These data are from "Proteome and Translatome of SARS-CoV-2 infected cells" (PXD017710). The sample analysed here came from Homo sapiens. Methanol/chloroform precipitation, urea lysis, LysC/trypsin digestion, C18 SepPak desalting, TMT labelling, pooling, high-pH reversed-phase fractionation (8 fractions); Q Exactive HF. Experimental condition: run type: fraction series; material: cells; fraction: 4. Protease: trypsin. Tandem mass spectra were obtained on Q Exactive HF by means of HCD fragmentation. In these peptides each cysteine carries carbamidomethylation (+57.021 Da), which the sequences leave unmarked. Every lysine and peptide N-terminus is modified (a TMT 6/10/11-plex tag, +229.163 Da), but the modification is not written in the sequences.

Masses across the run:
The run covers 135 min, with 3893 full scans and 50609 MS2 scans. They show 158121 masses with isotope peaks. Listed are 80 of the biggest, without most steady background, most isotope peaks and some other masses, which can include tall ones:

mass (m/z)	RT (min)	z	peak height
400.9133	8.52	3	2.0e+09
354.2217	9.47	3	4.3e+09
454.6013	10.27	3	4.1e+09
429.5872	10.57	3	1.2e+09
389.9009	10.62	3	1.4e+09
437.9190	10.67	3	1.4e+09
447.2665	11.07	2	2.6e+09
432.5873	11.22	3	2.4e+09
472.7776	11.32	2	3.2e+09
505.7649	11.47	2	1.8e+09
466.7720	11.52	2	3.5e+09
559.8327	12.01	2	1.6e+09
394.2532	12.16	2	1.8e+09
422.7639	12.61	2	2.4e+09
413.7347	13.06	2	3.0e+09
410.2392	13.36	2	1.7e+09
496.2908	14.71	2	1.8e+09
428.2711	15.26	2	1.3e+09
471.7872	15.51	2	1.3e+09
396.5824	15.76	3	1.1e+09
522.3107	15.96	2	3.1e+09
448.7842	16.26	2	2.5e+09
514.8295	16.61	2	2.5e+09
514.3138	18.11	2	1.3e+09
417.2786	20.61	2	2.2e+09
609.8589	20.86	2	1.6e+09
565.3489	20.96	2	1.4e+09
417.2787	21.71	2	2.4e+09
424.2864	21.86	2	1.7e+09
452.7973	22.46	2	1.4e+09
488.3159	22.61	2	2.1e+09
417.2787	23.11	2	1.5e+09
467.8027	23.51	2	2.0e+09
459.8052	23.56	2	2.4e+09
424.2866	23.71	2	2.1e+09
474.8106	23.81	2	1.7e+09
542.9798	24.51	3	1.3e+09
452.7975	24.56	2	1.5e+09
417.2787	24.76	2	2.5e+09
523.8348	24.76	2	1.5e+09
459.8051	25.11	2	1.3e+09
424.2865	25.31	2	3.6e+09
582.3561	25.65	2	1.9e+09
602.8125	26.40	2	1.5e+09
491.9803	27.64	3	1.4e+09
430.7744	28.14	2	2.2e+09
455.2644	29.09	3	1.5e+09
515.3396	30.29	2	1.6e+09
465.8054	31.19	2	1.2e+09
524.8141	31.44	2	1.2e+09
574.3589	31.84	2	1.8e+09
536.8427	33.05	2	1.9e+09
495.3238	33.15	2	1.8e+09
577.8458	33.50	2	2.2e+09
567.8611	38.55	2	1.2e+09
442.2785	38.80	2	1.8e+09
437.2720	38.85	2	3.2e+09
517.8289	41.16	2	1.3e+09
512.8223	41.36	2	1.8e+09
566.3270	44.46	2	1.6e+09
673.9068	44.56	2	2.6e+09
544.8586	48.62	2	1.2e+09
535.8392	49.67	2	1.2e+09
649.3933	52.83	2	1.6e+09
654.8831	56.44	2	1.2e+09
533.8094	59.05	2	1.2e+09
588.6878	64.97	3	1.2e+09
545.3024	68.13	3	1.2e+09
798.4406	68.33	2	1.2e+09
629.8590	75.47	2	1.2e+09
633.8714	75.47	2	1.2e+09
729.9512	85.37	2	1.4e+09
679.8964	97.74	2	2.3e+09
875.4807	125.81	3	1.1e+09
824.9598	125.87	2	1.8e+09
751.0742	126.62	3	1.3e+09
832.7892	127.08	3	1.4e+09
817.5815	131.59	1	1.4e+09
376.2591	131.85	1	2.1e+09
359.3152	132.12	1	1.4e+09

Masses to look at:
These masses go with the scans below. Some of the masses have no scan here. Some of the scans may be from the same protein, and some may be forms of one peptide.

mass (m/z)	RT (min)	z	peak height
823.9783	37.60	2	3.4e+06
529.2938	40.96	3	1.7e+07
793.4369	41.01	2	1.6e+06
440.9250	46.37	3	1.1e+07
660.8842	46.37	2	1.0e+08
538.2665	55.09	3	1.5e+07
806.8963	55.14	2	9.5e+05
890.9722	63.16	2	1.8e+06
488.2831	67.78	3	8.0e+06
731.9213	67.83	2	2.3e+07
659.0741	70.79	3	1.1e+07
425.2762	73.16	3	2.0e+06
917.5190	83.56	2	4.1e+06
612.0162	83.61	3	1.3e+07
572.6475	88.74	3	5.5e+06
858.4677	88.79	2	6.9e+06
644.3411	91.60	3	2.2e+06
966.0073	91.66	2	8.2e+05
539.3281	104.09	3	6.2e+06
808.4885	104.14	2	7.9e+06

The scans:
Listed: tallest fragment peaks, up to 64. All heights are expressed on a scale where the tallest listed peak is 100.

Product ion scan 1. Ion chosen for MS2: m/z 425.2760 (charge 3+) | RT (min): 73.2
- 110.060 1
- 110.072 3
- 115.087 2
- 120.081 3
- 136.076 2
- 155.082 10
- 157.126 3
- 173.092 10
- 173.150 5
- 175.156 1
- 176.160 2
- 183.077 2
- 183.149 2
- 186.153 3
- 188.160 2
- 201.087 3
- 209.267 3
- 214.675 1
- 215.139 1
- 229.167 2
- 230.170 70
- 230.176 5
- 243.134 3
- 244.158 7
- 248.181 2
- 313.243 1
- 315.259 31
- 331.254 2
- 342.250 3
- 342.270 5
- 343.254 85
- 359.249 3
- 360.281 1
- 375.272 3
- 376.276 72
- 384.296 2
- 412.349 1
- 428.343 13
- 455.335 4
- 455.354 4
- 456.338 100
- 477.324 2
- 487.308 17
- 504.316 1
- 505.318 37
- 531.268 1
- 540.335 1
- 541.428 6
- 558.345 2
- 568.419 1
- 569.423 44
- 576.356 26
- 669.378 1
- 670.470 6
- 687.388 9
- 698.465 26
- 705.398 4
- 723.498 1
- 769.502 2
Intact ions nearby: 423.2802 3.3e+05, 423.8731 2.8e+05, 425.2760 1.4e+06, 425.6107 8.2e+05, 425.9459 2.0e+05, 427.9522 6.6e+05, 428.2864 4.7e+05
Assignments: 173.092 [int. EA-CO], 183.077 [int. EA-H2O], 201.087 [int. EA], 215.139 [int. LE-CO], 230.170 [tag ion], 243.134 [int. LE], 244.158 [y2-H2O++], 315.259 [a1], 343.254 [b1], 359.249 [y1-NH3], 376.276 [y1], 428.343 [a2], 456.338 [b2], 487.308 [y2-H2O], 505.318 [y2], 541.428 [a3], 558.345 [y3-H2O], 569.423 [b3], 576.356 [y3], 670.470 [a4], 687.388 [y4-H2O], 698.465 [b4], 705.398 [y4], 769.502 [b5]
Peptide call: LLLEAEK [70%] / IILEAEK [25%]
Protein: Rho-associated protein kinase 2 (ROCK2, O75116) (or a close relative)

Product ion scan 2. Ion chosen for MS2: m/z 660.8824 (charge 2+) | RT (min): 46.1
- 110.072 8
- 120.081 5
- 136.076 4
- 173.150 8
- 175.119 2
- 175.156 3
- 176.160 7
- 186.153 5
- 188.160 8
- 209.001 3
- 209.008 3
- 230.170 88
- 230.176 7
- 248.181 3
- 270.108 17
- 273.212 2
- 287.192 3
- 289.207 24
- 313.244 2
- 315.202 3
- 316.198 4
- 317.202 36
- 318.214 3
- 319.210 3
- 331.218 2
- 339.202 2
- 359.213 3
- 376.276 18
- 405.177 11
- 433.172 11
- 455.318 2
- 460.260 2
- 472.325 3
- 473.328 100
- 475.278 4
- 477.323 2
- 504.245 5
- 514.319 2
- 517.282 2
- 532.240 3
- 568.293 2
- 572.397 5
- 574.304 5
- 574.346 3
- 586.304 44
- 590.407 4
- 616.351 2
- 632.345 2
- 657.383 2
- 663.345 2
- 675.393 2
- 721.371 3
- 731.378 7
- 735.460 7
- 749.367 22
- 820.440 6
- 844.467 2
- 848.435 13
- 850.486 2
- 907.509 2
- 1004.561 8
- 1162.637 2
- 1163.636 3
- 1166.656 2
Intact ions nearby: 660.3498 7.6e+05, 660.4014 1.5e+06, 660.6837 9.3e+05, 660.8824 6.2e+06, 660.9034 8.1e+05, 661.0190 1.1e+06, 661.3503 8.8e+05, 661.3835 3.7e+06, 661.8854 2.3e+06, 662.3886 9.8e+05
Assignments: 136.076 [Imm-Y], 230.170 [tag ion], 270.108 [int. PGD], 289.207 [a1], 317.202 [b1], 376.276 [y1], 433.172 [int. PGDY], 455.318 [y2-H2O], 473.328 [y2], 532.240 [int. PGDYV], 568.293 [b4-H2O], 572.397 [y3], 586.304 [b4], 721.371 [a5], 735.460 [y4], 749.367 [b5], 820.440 [a6], 848.435 [b6], 850.486 [y5], 907.509 [y6], 1004.561 [y7]
Peptide call: SPGDYVPK [99%]
Protein: Prostamide/prostaglandin F synthase (PRXL2B, Q8TBF2)
Further peaks fit a co-eluting peptide: ETGVDLTK [z=2] - 460.260 [b2], 477.323 [y2], 517.282 [b3], 590.407 [y3], 616.351 [b4], 731.378 [b5], 844.467 [b6]

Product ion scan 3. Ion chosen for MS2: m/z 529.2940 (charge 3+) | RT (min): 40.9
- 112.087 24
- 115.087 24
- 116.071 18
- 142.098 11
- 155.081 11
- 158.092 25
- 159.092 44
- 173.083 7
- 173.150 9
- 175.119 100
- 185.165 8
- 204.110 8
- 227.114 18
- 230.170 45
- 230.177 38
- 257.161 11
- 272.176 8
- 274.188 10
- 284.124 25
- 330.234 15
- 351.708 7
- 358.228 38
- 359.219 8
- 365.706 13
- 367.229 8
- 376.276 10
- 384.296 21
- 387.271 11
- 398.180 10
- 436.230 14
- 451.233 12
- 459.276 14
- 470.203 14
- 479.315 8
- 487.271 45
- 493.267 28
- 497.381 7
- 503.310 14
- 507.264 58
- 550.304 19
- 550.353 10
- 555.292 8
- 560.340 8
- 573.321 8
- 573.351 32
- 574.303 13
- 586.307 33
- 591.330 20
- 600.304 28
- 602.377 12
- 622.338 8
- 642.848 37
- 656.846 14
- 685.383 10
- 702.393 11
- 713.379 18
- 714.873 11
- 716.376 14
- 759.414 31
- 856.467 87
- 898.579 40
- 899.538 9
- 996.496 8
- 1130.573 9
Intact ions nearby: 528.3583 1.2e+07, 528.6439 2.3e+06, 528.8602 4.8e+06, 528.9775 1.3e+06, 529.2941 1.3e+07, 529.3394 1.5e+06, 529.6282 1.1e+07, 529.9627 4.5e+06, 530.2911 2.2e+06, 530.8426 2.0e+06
Assignments: 112.087 [Imm-R-NH3], 155.081 [int. PG], 158.092 [y1-NH3], 159.092 [Imm-W], 175.119 [y1], 230.170 [tag ion], 257.161 [y2-NH3], 274.188 [y2], 284.124 [int. PGE], 330.234 [a1], 358.228 [b1], 365.706 [b4++], 387.271 [y3], 459.276 [a2], 470.203 [int. PGEW], 487.271 [b2], 507.264 [b7++], 550.304 [y9++], 573.351 [y4], 574.303 [b3], 600.304 [b8++], 656.846 [b9++], 702.393 [y5], 713.379 [b4-NH3], 759.414 [y6], 856.467 [y7], 996.496 [b7-NH3]
Peptide call: QESRPGEWLVR [99%]
Protein: Protein HTATIP2 (HTATIP2, Q9BUP3)

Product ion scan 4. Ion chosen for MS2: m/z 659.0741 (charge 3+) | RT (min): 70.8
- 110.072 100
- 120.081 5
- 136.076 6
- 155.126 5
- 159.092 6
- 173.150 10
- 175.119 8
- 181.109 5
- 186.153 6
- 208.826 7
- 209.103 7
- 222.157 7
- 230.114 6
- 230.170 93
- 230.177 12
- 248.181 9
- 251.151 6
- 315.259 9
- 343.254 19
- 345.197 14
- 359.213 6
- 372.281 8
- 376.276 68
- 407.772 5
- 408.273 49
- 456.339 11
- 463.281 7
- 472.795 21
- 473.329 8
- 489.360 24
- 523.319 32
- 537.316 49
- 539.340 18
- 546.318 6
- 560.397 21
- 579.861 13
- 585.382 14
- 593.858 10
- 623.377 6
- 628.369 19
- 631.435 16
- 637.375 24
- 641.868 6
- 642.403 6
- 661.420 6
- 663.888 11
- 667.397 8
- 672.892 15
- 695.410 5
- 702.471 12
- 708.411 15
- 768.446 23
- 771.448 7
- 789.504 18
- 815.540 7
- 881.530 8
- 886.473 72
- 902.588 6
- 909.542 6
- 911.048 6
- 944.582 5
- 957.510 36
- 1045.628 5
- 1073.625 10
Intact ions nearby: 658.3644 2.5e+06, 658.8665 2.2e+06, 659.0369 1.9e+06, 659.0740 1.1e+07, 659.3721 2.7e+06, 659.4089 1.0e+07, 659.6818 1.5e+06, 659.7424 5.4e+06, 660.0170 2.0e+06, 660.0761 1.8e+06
Assignments: 230.114 [int. SAA], 230.170 [tag ion], 315.259 [a1], 343.254 [b1], 376.276 [y1], 408.273 [b3++], 472.795 [b4++], 489.360 [y2], 537.316 [b5++], 560.397 [y3], 593.858 [b6++], 628.369 [b7-H2O++], 631.435 [y4], 637.375 [b7++], 663.888 [b8-H2O++], 672.892 [b8++], 702.471 [y5], 708.411 [b9++], 789.504 [y6], 815.540 [b3], 902.588 [y7], 944.582 [b4], 1045.628 [a5], 1073.625 [b5]
Peptide call: LKDEEISAAAIK [99%]
Protein: Rho-associated protein kinase 2 (ROCK2, O75116)

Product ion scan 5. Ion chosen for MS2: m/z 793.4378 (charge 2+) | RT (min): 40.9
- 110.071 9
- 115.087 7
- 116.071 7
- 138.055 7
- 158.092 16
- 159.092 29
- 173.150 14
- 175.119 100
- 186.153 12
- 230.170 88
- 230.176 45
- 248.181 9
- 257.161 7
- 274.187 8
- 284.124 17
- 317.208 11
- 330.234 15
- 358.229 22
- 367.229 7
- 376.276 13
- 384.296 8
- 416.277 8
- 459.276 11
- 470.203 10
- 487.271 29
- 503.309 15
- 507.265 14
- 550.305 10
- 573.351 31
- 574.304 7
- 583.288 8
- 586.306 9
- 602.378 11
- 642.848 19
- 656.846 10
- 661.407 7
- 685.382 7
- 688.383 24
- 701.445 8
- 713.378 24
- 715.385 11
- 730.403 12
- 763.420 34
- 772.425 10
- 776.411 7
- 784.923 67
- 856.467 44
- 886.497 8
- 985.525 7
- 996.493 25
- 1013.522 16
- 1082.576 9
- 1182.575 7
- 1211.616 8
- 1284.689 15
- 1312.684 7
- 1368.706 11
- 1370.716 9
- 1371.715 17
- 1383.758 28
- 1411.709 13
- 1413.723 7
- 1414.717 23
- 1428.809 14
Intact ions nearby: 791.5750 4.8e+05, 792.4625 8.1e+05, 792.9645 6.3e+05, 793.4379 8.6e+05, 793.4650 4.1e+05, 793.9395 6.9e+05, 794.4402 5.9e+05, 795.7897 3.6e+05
Same neutral mass as scan 3, at another charge and at about the same time. Recurring here: scan 3's b3, b7++, b9++, y1, y2, y4, y7 and y9++.
Assignments: 158.092 [y1-NH3], 159.092 [Imm-W], 175.119 [y1], 230.170 [tag ion], 257.161 [y2-NH3], 274.187 [y2], 284.124 [int. PGE], 330.234 [a1], 358.229 [b1], 459.276 [a2], 470.203 [int. PGEW], 487.271 [b2], 507.265 [b7++], 550.305 [y9++], 573.351 [y4], 574.304 [b3], 583.288 [int. PGEWL], 656.846 [b9++], 713.378 [b4-NH3], 730.403 [b4], 784.923 [precursor-NH3++], 856.467 [y7], 985.525 [a7], 996.493 [b7-NH3], 1013.522 [b7], 1082.576 [y9-NH3], 1182.575 [b8-NH3], 1211.616 [y10-NH3], 1284.689 [a9], 1312.684 [b9]
Peptide call: QESRPGEWLVR [99%]
Protein: Protein HTATIP2 (HTATIP2, Q9BUP3)

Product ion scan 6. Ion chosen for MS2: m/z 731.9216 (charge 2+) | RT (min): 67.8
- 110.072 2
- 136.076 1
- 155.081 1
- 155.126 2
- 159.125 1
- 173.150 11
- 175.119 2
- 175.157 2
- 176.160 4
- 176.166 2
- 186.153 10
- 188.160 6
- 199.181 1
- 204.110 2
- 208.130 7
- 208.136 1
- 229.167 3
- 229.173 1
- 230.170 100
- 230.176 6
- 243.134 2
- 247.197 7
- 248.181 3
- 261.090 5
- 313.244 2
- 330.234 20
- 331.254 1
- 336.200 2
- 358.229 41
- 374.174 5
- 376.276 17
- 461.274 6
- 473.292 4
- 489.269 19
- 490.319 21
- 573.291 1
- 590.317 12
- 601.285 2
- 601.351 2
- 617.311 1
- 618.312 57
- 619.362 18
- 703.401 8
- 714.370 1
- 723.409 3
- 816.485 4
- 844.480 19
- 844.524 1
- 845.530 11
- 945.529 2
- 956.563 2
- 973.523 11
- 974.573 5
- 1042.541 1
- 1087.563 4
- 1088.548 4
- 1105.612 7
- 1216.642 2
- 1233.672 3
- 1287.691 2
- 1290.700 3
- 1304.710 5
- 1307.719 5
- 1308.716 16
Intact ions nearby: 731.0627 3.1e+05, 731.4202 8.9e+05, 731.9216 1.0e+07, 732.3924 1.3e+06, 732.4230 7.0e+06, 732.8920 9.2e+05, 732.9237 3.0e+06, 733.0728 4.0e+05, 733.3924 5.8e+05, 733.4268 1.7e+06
Assignments: 230.170 [tag ion], 243.134 [int. EL], 261.090 [int. ME], 330.234 [a1], 358.229 [b1], 374.174 [int. MEL], 376.276 [y1], 461.274 [a2], 473.292 [y2-NH3], 489.269 [b2], 490.319 [y2], 590.317 [a3], 601.285 [b3-NH3], 601.351 [y3-H2O], 618.312 [b3], 619.362 [y3], 714.370 [b4-NH3], 723.409 [precursor-NH3++], 816.485 [a5], 844.480 [b5], 845.530 [y5], 945.529 [a6], 956.563 [y6-H2O], 973.523 [b6], 974.573 [y6], 1087.563 [b7], 1105.612 [y7]
Peptide call: QMELLENK [99%]
Protein: Protein HTATIP2 (HTATIP2, Q9BUP3)

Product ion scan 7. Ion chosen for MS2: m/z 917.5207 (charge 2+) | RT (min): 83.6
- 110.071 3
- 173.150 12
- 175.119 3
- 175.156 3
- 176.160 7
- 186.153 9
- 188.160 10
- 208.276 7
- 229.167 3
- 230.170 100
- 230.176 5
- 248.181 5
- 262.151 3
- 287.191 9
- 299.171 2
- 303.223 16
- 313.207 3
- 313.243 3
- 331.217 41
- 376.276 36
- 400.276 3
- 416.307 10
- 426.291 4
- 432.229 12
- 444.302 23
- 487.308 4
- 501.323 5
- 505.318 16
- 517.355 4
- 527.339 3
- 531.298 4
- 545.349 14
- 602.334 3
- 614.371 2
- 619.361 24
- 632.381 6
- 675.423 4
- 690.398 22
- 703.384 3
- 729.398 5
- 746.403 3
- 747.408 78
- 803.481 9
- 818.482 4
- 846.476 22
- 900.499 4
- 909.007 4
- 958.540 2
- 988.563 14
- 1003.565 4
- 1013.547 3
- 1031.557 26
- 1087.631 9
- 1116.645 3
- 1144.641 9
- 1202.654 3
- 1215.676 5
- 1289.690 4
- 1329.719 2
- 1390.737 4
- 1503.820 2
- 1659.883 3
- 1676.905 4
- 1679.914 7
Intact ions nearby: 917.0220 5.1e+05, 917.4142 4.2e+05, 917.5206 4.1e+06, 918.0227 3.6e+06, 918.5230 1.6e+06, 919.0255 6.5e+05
Assignments: 230.170 [tag ion], 299.171 [int. ANL], 303.223 [a1], 331.217 [b1], 376.276 [y1], 416.307 [a2], 426.291 [b2-H2O], 444.302 [b2], 487.308 [y2-H2O], 505.318 [y2], 517.355 [a3], 527.339 [b3-H2O], 545.349 [b3], 602.334 [y3-NH3], 614.371 [b4-H2O], 619.361 [y3], 632.381 [b4], 690.398 [y4], 729.398 [b5-H2O], 747.408 [b5], 803.481 [y5], 818.482 [a6], 846.476 [b6], 900.499 [y6-NH3], 909.007 [precursor-NH3++], 988.563 [y7], 1003.565 [a8], 1013.547 [b8-H2O], 1031.557 [b8], 1087.631 [y8], 1116.645 [a9], 1144.641 [b9], 1202.654 [y9], 1215.676 [b10], 1289.690 [y10], 1329.719 [b11], 1390.737 [y11], 1503.820 [y12]
Peptide call: TLTSDVANLANEK [99%]
Protein: Rho-associated protein kinase 2 (ROCK2, O75116)

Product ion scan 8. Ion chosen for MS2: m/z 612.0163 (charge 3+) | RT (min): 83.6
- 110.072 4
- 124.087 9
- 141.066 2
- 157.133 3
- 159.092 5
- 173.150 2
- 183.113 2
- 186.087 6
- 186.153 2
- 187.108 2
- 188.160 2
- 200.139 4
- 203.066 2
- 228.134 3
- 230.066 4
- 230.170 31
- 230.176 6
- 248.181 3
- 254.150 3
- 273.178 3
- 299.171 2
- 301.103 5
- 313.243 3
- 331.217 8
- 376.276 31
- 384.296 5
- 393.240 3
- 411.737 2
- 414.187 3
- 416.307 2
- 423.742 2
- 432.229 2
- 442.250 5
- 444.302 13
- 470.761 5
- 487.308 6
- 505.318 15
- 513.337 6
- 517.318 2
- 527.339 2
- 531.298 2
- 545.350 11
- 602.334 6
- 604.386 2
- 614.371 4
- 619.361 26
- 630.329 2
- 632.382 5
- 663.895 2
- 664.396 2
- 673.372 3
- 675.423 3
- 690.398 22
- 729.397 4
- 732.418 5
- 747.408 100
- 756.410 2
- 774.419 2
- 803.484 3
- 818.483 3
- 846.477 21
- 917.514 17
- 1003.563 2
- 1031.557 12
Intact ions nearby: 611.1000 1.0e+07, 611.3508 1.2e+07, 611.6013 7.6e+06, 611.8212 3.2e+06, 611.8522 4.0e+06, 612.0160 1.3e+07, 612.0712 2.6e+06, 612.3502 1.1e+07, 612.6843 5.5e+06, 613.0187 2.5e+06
The same neutral mass as scan 7, in a different charge state and at about the same time. Shared peaks include scan 7's b5, b6, b8, y1, y2, y3, y4 and y5.
Assignments: 186.087 [int. AN], 200.139 [int. NL-CO], 203.066 [int. SD], 228.134 [int. NL], 230.170 [tag ion], 299.171 [int. ANL], 331.217 [b1], 376.276 [y1], 393.240 [y5-H2O++], 416.307 [a2], 444.302 [b2], 487.308 [y2-H2O], 505.318 [y2], 527.339 [b3-H2O], 545.350 [b3], 602.334 [y3-NH3], 604.386 [a4], 614.371 [b4-H2O], 619.361 [y3], 632.382 [b4], 673.372 [y4-NH3], 690.398 [y4], 729.397 [b5-H2O], 747.408 [b5], 803.484 [y5], 818.483 [a6], 846.477 [b6], 917.514 [b7], 1003.563 [a8], 1031.557 [b8]
Peptide call: TLTSDVANLANEK [99%]
Protein: Rho-associated protein kinase 2 (ROCK2, O75116)

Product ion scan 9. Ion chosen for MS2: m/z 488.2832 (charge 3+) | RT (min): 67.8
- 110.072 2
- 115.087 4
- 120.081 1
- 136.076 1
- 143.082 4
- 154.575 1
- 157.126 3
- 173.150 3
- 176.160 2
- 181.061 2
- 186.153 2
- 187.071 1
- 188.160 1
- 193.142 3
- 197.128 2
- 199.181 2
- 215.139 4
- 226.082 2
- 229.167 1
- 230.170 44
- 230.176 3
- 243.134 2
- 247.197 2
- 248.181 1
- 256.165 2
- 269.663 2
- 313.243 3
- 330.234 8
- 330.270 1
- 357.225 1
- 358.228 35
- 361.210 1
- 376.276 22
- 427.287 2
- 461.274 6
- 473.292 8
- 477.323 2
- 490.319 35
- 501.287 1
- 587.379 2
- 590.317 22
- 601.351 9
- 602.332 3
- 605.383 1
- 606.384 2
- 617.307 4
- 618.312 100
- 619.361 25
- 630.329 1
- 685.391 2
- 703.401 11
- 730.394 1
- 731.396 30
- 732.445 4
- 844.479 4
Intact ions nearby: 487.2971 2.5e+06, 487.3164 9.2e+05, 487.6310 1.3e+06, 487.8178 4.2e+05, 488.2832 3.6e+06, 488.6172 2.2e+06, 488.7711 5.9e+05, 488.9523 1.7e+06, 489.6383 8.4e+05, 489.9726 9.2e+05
The same neutral mass as scan 6, in a different charge state and at about the same time. Shared peaks include that scan's b1, b3, b5, y1, y2 and y3.
Assignments: 215.139 [int. EL-CO], 230.170 [tag ion], 243.134 [int. EL], 330.234 [a1], 358.228 [b1], 376.276 [y1], 461.274 [a2], 473.292 [y2-NH3], 490.319 [y2], 590.317 [a3], 601.351 [y3-H2O], 602.332 [y3-NH3], 618.312 [b3], 619.361 [y3], 703.401 [a4], 731.396 [b4], 732.445 [y4], 844.479 [b5]
Peptide call: QMELLENK [99%]
Protein: Protein HTATIP2 (HTATIP2, Q9BUP3)

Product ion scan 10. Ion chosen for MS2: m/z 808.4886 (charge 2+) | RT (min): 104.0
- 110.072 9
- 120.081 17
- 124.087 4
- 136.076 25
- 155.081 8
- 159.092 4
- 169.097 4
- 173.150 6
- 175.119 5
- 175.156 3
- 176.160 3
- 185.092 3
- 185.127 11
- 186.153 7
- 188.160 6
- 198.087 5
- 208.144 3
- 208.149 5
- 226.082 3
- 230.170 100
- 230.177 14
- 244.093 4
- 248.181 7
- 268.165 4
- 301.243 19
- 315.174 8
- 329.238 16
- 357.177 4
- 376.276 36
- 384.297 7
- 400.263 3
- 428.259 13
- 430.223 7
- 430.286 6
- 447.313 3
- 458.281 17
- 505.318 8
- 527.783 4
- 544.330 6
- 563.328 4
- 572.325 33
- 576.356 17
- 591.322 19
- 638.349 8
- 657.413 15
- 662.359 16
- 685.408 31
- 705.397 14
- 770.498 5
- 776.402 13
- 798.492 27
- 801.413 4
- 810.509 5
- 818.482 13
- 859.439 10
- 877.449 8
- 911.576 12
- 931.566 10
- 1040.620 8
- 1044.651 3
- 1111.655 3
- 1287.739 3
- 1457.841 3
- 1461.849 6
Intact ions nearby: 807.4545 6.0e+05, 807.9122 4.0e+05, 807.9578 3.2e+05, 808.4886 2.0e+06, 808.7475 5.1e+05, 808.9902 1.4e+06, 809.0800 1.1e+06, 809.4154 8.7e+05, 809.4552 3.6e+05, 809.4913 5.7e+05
Assignments: 226.082 [int. EN-H2O], 230.170 [tag ion], 244.093 [int. EN], 301.243 [a1], 329.238 [b1], 357.177 [int. ENL], 376.276 [y1], 430.286 [a2], 458.281 [b2], 505.318 [y2], 544.330 [a3], 572.325 [b3], 576.356 [y3], 657.413 [a4], 685.408 [b4], 705.397 [y4], 770.498 [a5], 798.492 [b5], 818.482 [y5], 911.576 [b6], 931.566 [y6], 1040.620 [b7], 1044.651 [y7], 1111.655 [b8], 1287.739 [y9]
Peptide call: VENLLLEAEK [99%]
Protein: Rho-associated protein kinase 2 (ROCK2, O75116)

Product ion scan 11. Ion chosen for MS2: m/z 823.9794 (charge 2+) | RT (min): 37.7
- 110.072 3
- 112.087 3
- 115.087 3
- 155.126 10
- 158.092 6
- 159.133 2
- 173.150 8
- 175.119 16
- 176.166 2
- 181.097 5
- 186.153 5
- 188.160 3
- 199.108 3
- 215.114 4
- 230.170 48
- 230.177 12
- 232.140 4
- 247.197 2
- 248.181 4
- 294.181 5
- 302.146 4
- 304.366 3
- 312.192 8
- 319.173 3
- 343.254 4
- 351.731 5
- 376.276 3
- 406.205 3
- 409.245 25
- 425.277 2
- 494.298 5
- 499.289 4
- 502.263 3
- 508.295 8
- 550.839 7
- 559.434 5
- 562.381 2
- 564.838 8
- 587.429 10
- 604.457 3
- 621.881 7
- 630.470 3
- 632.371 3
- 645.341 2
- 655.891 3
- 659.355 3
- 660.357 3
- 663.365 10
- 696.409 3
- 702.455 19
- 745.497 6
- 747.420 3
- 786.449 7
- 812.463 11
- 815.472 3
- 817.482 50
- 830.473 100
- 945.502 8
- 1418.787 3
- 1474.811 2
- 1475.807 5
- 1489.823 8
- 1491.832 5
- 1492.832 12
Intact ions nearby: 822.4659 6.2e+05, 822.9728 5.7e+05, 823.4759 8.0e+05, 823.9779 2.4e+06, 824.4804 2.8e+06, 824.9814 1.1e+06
Assignments: 112.087 [Imm-R-NH3], 158.092 [y1-NH3], 175.119 [y1], 181.097 [int. PT-H2O], 199.108 [int. PT], 215.114 [y2-NH3], 230.170 [tag ion], 232.140 [y2], 294.181 [int. PTL-H2O], 302.146 [y3-NH3], 312.192 [int. PTL], 319.173 [y3], 406.205 [y4], 425.277 [int. PTLL], 499.289 [b5-H2O++], 502.263 [y5-NH3], 508.295 [b5++], 559.434 [a1], 564.838 [b6++], 587.429 [b1], 632.371 [y6], 655.891 [b8-H2O++], 702.455 [b2], 812.463 [y8-H2O], 815.472 [precursor-NH3++], 817.482 [b3], 830.473 [y8], 945.502 [y9]
Peptide call: KDDPTLLSSGR [99%]
Protein: Protein-L-isoaspartate(D-aspartate) O-methyltransferase (PCMT1, P22061)

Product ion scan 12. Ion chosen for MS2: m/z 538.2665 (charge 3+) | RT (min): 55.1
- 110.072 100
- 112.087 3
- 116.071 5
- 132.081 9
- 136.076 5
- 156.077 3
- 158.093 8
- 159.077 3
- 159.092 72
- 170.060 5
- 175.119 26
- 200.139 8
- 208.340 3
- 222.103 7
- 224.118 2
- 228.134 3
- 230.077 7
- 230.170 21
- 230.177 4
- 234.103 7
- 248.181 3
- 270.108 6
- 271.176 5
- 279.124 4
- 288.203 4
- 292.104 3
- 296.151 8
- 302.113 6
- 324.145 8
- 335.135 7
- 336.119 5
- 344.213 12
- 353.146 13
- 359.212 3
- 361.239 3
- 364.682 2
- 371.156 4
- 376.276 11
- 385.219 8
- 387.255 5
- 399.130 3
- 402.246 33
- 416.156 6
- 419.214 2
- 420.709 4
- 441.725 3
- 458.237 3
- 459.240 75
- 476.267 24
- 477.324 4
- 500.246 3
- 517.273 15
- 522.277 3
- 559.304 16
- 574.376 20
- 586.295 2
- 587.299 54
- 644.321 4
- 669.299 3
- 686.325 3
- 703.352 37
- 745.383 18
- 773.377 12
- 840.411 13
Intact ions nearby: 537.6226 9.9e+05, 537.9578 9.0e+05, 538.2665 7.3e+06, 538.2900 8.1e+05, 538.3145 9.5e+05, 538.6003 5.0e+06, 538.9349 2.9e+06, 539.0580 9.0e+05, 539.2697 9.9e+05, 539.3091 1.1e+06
Assignments: 110.072 [Imm-H], 112.087 [Imm-R-NH3], 158.093 [y1-NH3], 159.092 [Imm-W], 175.119 [y1], 200.139 [int. NI-CO], 228.134 [int. NI], 230.077 [int. DN], 230.170 [tag ion], 271.176 [y2-NH3], 288.203 [y2], 296.151 [int. WH-CO], 302.113 [int. WD], 324.145 [int. WH], 344.213 [b1], 385.219 [y3-NH3], 402.246 [y3], 416.156 [int. WDN], 420.709 [y6++], 459.240 [b2], 500.246 [y4-NH3], 517.273 [y4], 559.304 [a3], 587.299 [b3], 686.325 [y5-NH3], 703.352 [y5], 745.383 [a4], 773.377 [b4], 840.411 [y6]
Peptide call: NDQWHWDNIR [99%]
Protein: Rho-associated protein kinase 2 (ROCK2, O75116)

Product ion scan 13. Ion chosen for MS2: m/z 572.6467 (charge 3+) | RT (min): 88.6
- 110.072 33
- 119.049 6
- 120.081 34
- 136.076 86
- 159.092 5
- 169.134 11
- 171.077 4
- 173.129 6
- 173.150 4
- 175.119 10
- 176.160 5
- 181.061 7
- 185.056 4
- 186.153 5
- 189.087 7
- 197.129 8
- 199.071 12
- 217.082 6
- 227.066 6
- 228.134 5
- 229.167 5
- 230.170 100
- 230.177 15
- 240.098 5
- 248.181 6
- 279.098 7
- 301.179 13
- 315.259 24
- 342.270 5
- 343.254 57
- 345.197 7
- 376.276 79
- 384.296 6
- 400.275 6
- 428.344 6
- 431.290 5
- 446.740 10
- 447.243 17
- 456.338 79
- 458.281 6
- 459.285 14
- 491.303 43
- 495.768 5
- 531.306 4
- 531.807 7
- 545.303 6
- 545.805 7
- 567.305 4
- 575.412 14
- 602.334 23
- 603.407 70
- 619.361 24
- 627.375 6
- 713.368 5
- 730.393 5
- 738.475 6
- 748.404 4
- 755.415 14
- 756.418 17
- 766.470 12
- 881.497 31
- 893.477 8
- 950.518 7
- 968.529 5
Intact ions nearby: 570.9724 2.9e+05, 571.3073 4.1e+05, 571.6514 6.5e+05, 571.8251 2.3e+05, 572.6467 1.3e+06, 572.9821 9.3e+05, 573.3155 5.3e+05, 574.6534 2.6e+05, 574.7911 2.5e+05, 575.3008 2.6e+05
Assignments: 120.081 [Imm-F], 136.076 [Imm-Y], 189.087 [int. SE-CO], 199.071 [int. SE-H2O], 217.082 [int. SE], 230.170 [tag ion], 279.098 [int. YD], 301.179 [y3-H2O++], 315.259 [a1], 343.254 [b1], 376.276 [y1], 428.344 [a2], 456.338 [b2], 491.303 [y2], 575.412 [a3], 602.334 [y3-NH3], 603.407 [b3], 619.361 [y3], 730.393 [y4-H2O], 738.475 [a4], 748.404 [y4], 766.470 [b4], 881.497 [b5], 950.518 [b6-H2O], 968.529 [b6]
Peptide call: ILFYDSEQDK [99%]
Protein: Rho-associated protein kinase 2 (ROCK2, O75116)

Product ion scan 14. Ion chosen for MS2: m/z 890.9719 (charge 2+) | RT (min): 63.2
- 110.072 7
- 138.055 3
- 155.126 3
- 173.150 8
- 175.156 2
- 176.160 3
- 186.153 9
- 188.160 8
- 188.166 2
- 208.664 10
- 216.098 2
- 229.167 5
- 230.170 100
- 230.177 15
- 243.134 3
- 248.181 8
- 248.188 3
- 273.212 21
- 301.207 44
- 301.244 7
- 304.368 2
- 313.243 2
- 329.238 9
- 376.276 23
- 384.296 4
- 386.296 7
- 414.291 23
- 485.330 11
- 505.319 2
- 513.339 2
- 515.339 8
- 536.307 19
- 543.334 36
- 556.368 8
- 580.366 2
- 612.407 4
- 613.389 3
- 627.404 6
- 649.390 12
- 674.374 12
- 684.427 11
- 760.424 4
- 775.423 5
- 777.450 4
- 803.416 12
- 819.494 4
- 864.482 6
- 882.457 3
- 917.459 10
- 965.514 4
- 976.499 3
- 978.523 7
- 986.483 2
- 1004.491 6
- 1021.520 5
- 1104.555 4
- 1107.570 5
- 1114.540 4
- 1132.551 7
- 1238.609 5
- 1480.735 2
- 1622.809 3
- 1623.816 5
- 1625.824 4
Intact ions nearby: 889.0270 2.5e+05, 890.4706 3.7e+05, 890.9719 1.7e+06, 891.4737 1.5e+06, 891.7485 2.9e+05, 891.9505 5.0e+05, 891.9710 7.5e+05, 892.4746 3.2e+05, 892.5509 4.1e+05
Assignments: nothing assigned
Peptide call: no reliable match

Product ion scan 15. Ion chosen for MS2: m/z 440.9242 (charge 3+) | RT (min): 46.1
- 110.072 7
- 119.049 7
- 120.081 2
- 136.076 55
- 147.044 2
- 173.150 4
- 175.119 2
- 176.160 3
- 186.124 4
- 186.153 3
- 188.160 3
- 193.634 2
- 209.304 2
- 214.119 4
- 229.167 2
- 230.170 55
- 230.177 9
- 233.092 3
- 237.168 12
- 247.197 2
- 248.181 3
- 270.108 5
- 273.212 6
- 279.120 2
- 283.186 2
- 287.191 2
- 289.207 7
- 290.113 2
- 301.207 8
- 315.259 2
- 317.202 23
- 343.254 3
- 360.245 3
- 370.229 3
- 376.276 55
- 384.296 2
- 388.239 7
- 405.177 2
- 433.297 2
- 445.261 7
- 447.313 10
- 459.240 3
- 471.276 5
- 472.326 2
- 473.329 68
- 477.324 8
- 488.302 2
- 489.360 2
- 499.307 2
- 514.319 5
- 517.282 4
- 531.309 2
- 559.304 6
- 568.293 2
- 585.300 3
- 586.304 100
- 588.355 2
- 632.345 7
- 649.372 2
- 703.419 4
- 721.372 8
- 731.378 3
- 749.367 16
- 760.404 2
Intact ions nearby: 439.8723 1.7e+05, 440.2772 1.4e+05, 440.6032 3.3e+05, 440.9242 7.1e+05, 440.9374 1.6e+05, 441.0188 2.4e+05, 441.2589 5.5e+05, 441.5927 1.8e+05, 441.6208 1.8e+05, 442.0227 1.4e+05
Same neutral mass as scan 2, at another charge and at about the same time. Shared peaks include that scan's b1, b4, b5, y1 and y2.
Assignments: 136.076 [Imm-Y], 230.170 [tag ion], 237.168 [y2++], 270.108 [int. PGD], 289.207 [a1], 317.202 [b1], 376.276 [y1], 471.276 [b3], 473.329 [y2], 568.293 [b4-H2O], 586.304 [b4], 721.372 [a5], 749.367 [b5]
Peptide call: SPGDYVPK [98%]
Protein: Prostamide/prostaglandin F synthase (PRXL2B, Q8TBF2)

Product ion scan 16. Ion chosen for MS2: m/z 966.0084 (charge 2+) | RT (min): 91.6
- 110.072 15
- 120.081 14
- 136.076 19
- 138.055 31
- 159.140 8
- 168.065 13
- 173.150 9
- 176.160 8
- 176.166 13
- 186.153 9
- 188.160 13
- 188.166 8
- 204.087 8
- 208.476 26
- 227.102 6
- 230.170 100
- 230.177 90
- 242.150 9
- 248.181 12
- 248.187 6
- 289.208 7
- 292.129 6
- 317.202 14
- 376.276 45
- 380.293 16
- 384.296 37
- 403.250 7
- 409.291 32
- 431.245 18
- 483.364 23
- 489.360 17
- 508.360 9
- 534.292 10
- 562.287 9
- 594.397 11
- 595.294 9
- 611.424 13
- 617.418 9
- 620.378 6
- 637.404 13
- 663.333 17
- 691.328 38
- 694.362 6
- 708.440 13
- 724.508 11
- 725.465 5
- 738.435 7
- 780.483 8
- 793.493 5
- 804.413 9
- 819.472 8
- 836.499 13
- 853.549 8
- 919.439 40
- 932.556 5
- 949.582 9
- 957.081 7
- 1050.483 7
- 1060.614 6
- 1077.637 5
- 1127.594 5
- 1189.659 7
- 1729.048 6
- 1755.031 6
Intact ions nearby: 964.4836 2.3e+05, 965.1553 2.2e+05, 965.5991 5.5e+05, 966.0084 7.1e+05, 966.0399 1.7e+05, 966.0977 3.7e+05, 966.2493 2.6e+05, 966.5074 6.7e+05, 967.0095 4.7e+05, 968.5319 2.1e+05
Assignments: 136.076 [Imm-Y], 230.170 [tag ion], 289.208 [a1], 317.202 [b1], 376.276 [y1], 403.250 [a2], 431.245 [b2], 489.360 [y2], 534.292 [a3], 562.287 [b3], 617.418 [y3], 663.333 [a4], 691.328 [b4], 780.483 [y4], 804.413 [b5], 919.439 [b6], 1050.483 [b7], 1127.594 [y7]
Peptide call: SNMEIDMTYQLK [99%]
Protein: Rho-associated protein kinase 2 (ROCK2, O75116)

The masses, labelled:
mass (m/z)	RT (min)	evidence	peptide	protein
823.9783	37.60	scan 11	KDDPTLLSSGR	PCMT1
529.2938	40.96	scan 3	QESRPGEWLVR	HTATIP2
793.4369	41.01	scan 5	QESRPGEWLVR	HTATIP2
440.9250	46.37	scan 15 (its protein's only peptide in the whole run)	SPGDYVPK	PRXL2B (rests on one peptide)
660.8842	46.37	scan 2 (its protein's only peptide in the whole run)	SPGDYVPK	PRXL2B (rests on one peptide)
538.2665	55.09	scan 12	NDQWHWDNIR	ROCK2
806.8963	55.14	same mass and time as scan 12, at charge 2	NDQWHWDNIR	ROCK2
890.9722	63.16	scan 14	no label	-
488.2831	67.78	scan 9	QMELLENK	HTATIP2
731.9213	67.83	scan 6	QMELLENK	HTATIP2
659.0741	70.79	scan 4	LKDEEISAAAIK	ROCK2
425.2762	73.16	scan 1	LLLEAEK (I or L uncertain)	ROCK2 (or a close relative)
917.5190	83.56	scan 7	TLTSDVANLANEK	ROCK2
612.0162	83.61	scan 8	TLTSDVANLANEK	ROCK2
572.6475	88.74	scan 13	ILFYDSEQDK	ROCK2
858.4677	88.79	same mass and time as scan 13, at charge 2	ILFYDSEQDK	ROCK2
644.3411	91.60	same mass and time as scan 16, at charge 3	SNMEIDMTYQLK	ROCK2
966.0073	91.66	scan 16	SNMEIDMTYQLK	ROCK2
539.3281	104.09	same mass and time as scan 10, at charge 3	VENLLLEAEK	ROCK2
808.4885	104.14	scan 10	VENLLLEAEK	ROCK2

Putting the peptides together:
- Scans 1, 4, 7, 8, 10, 12, 13 and 16: 7 peptides of Rho-associated protein kinase 2 (ROCK2, O75116). These scans cover residues 356-365, 684-695, 750-759, 977-989, 1006-1017 and 1182-1191 of its 1388 residues. 1 of the peptides could also come from a close relative.
- Scans 3, 5, 6 and 9: 2 peptides of Protein HTATIP2 (HTATIP2, Q9BUP3). These scans cover residues 175-185 and 221-228 of its 242 residues.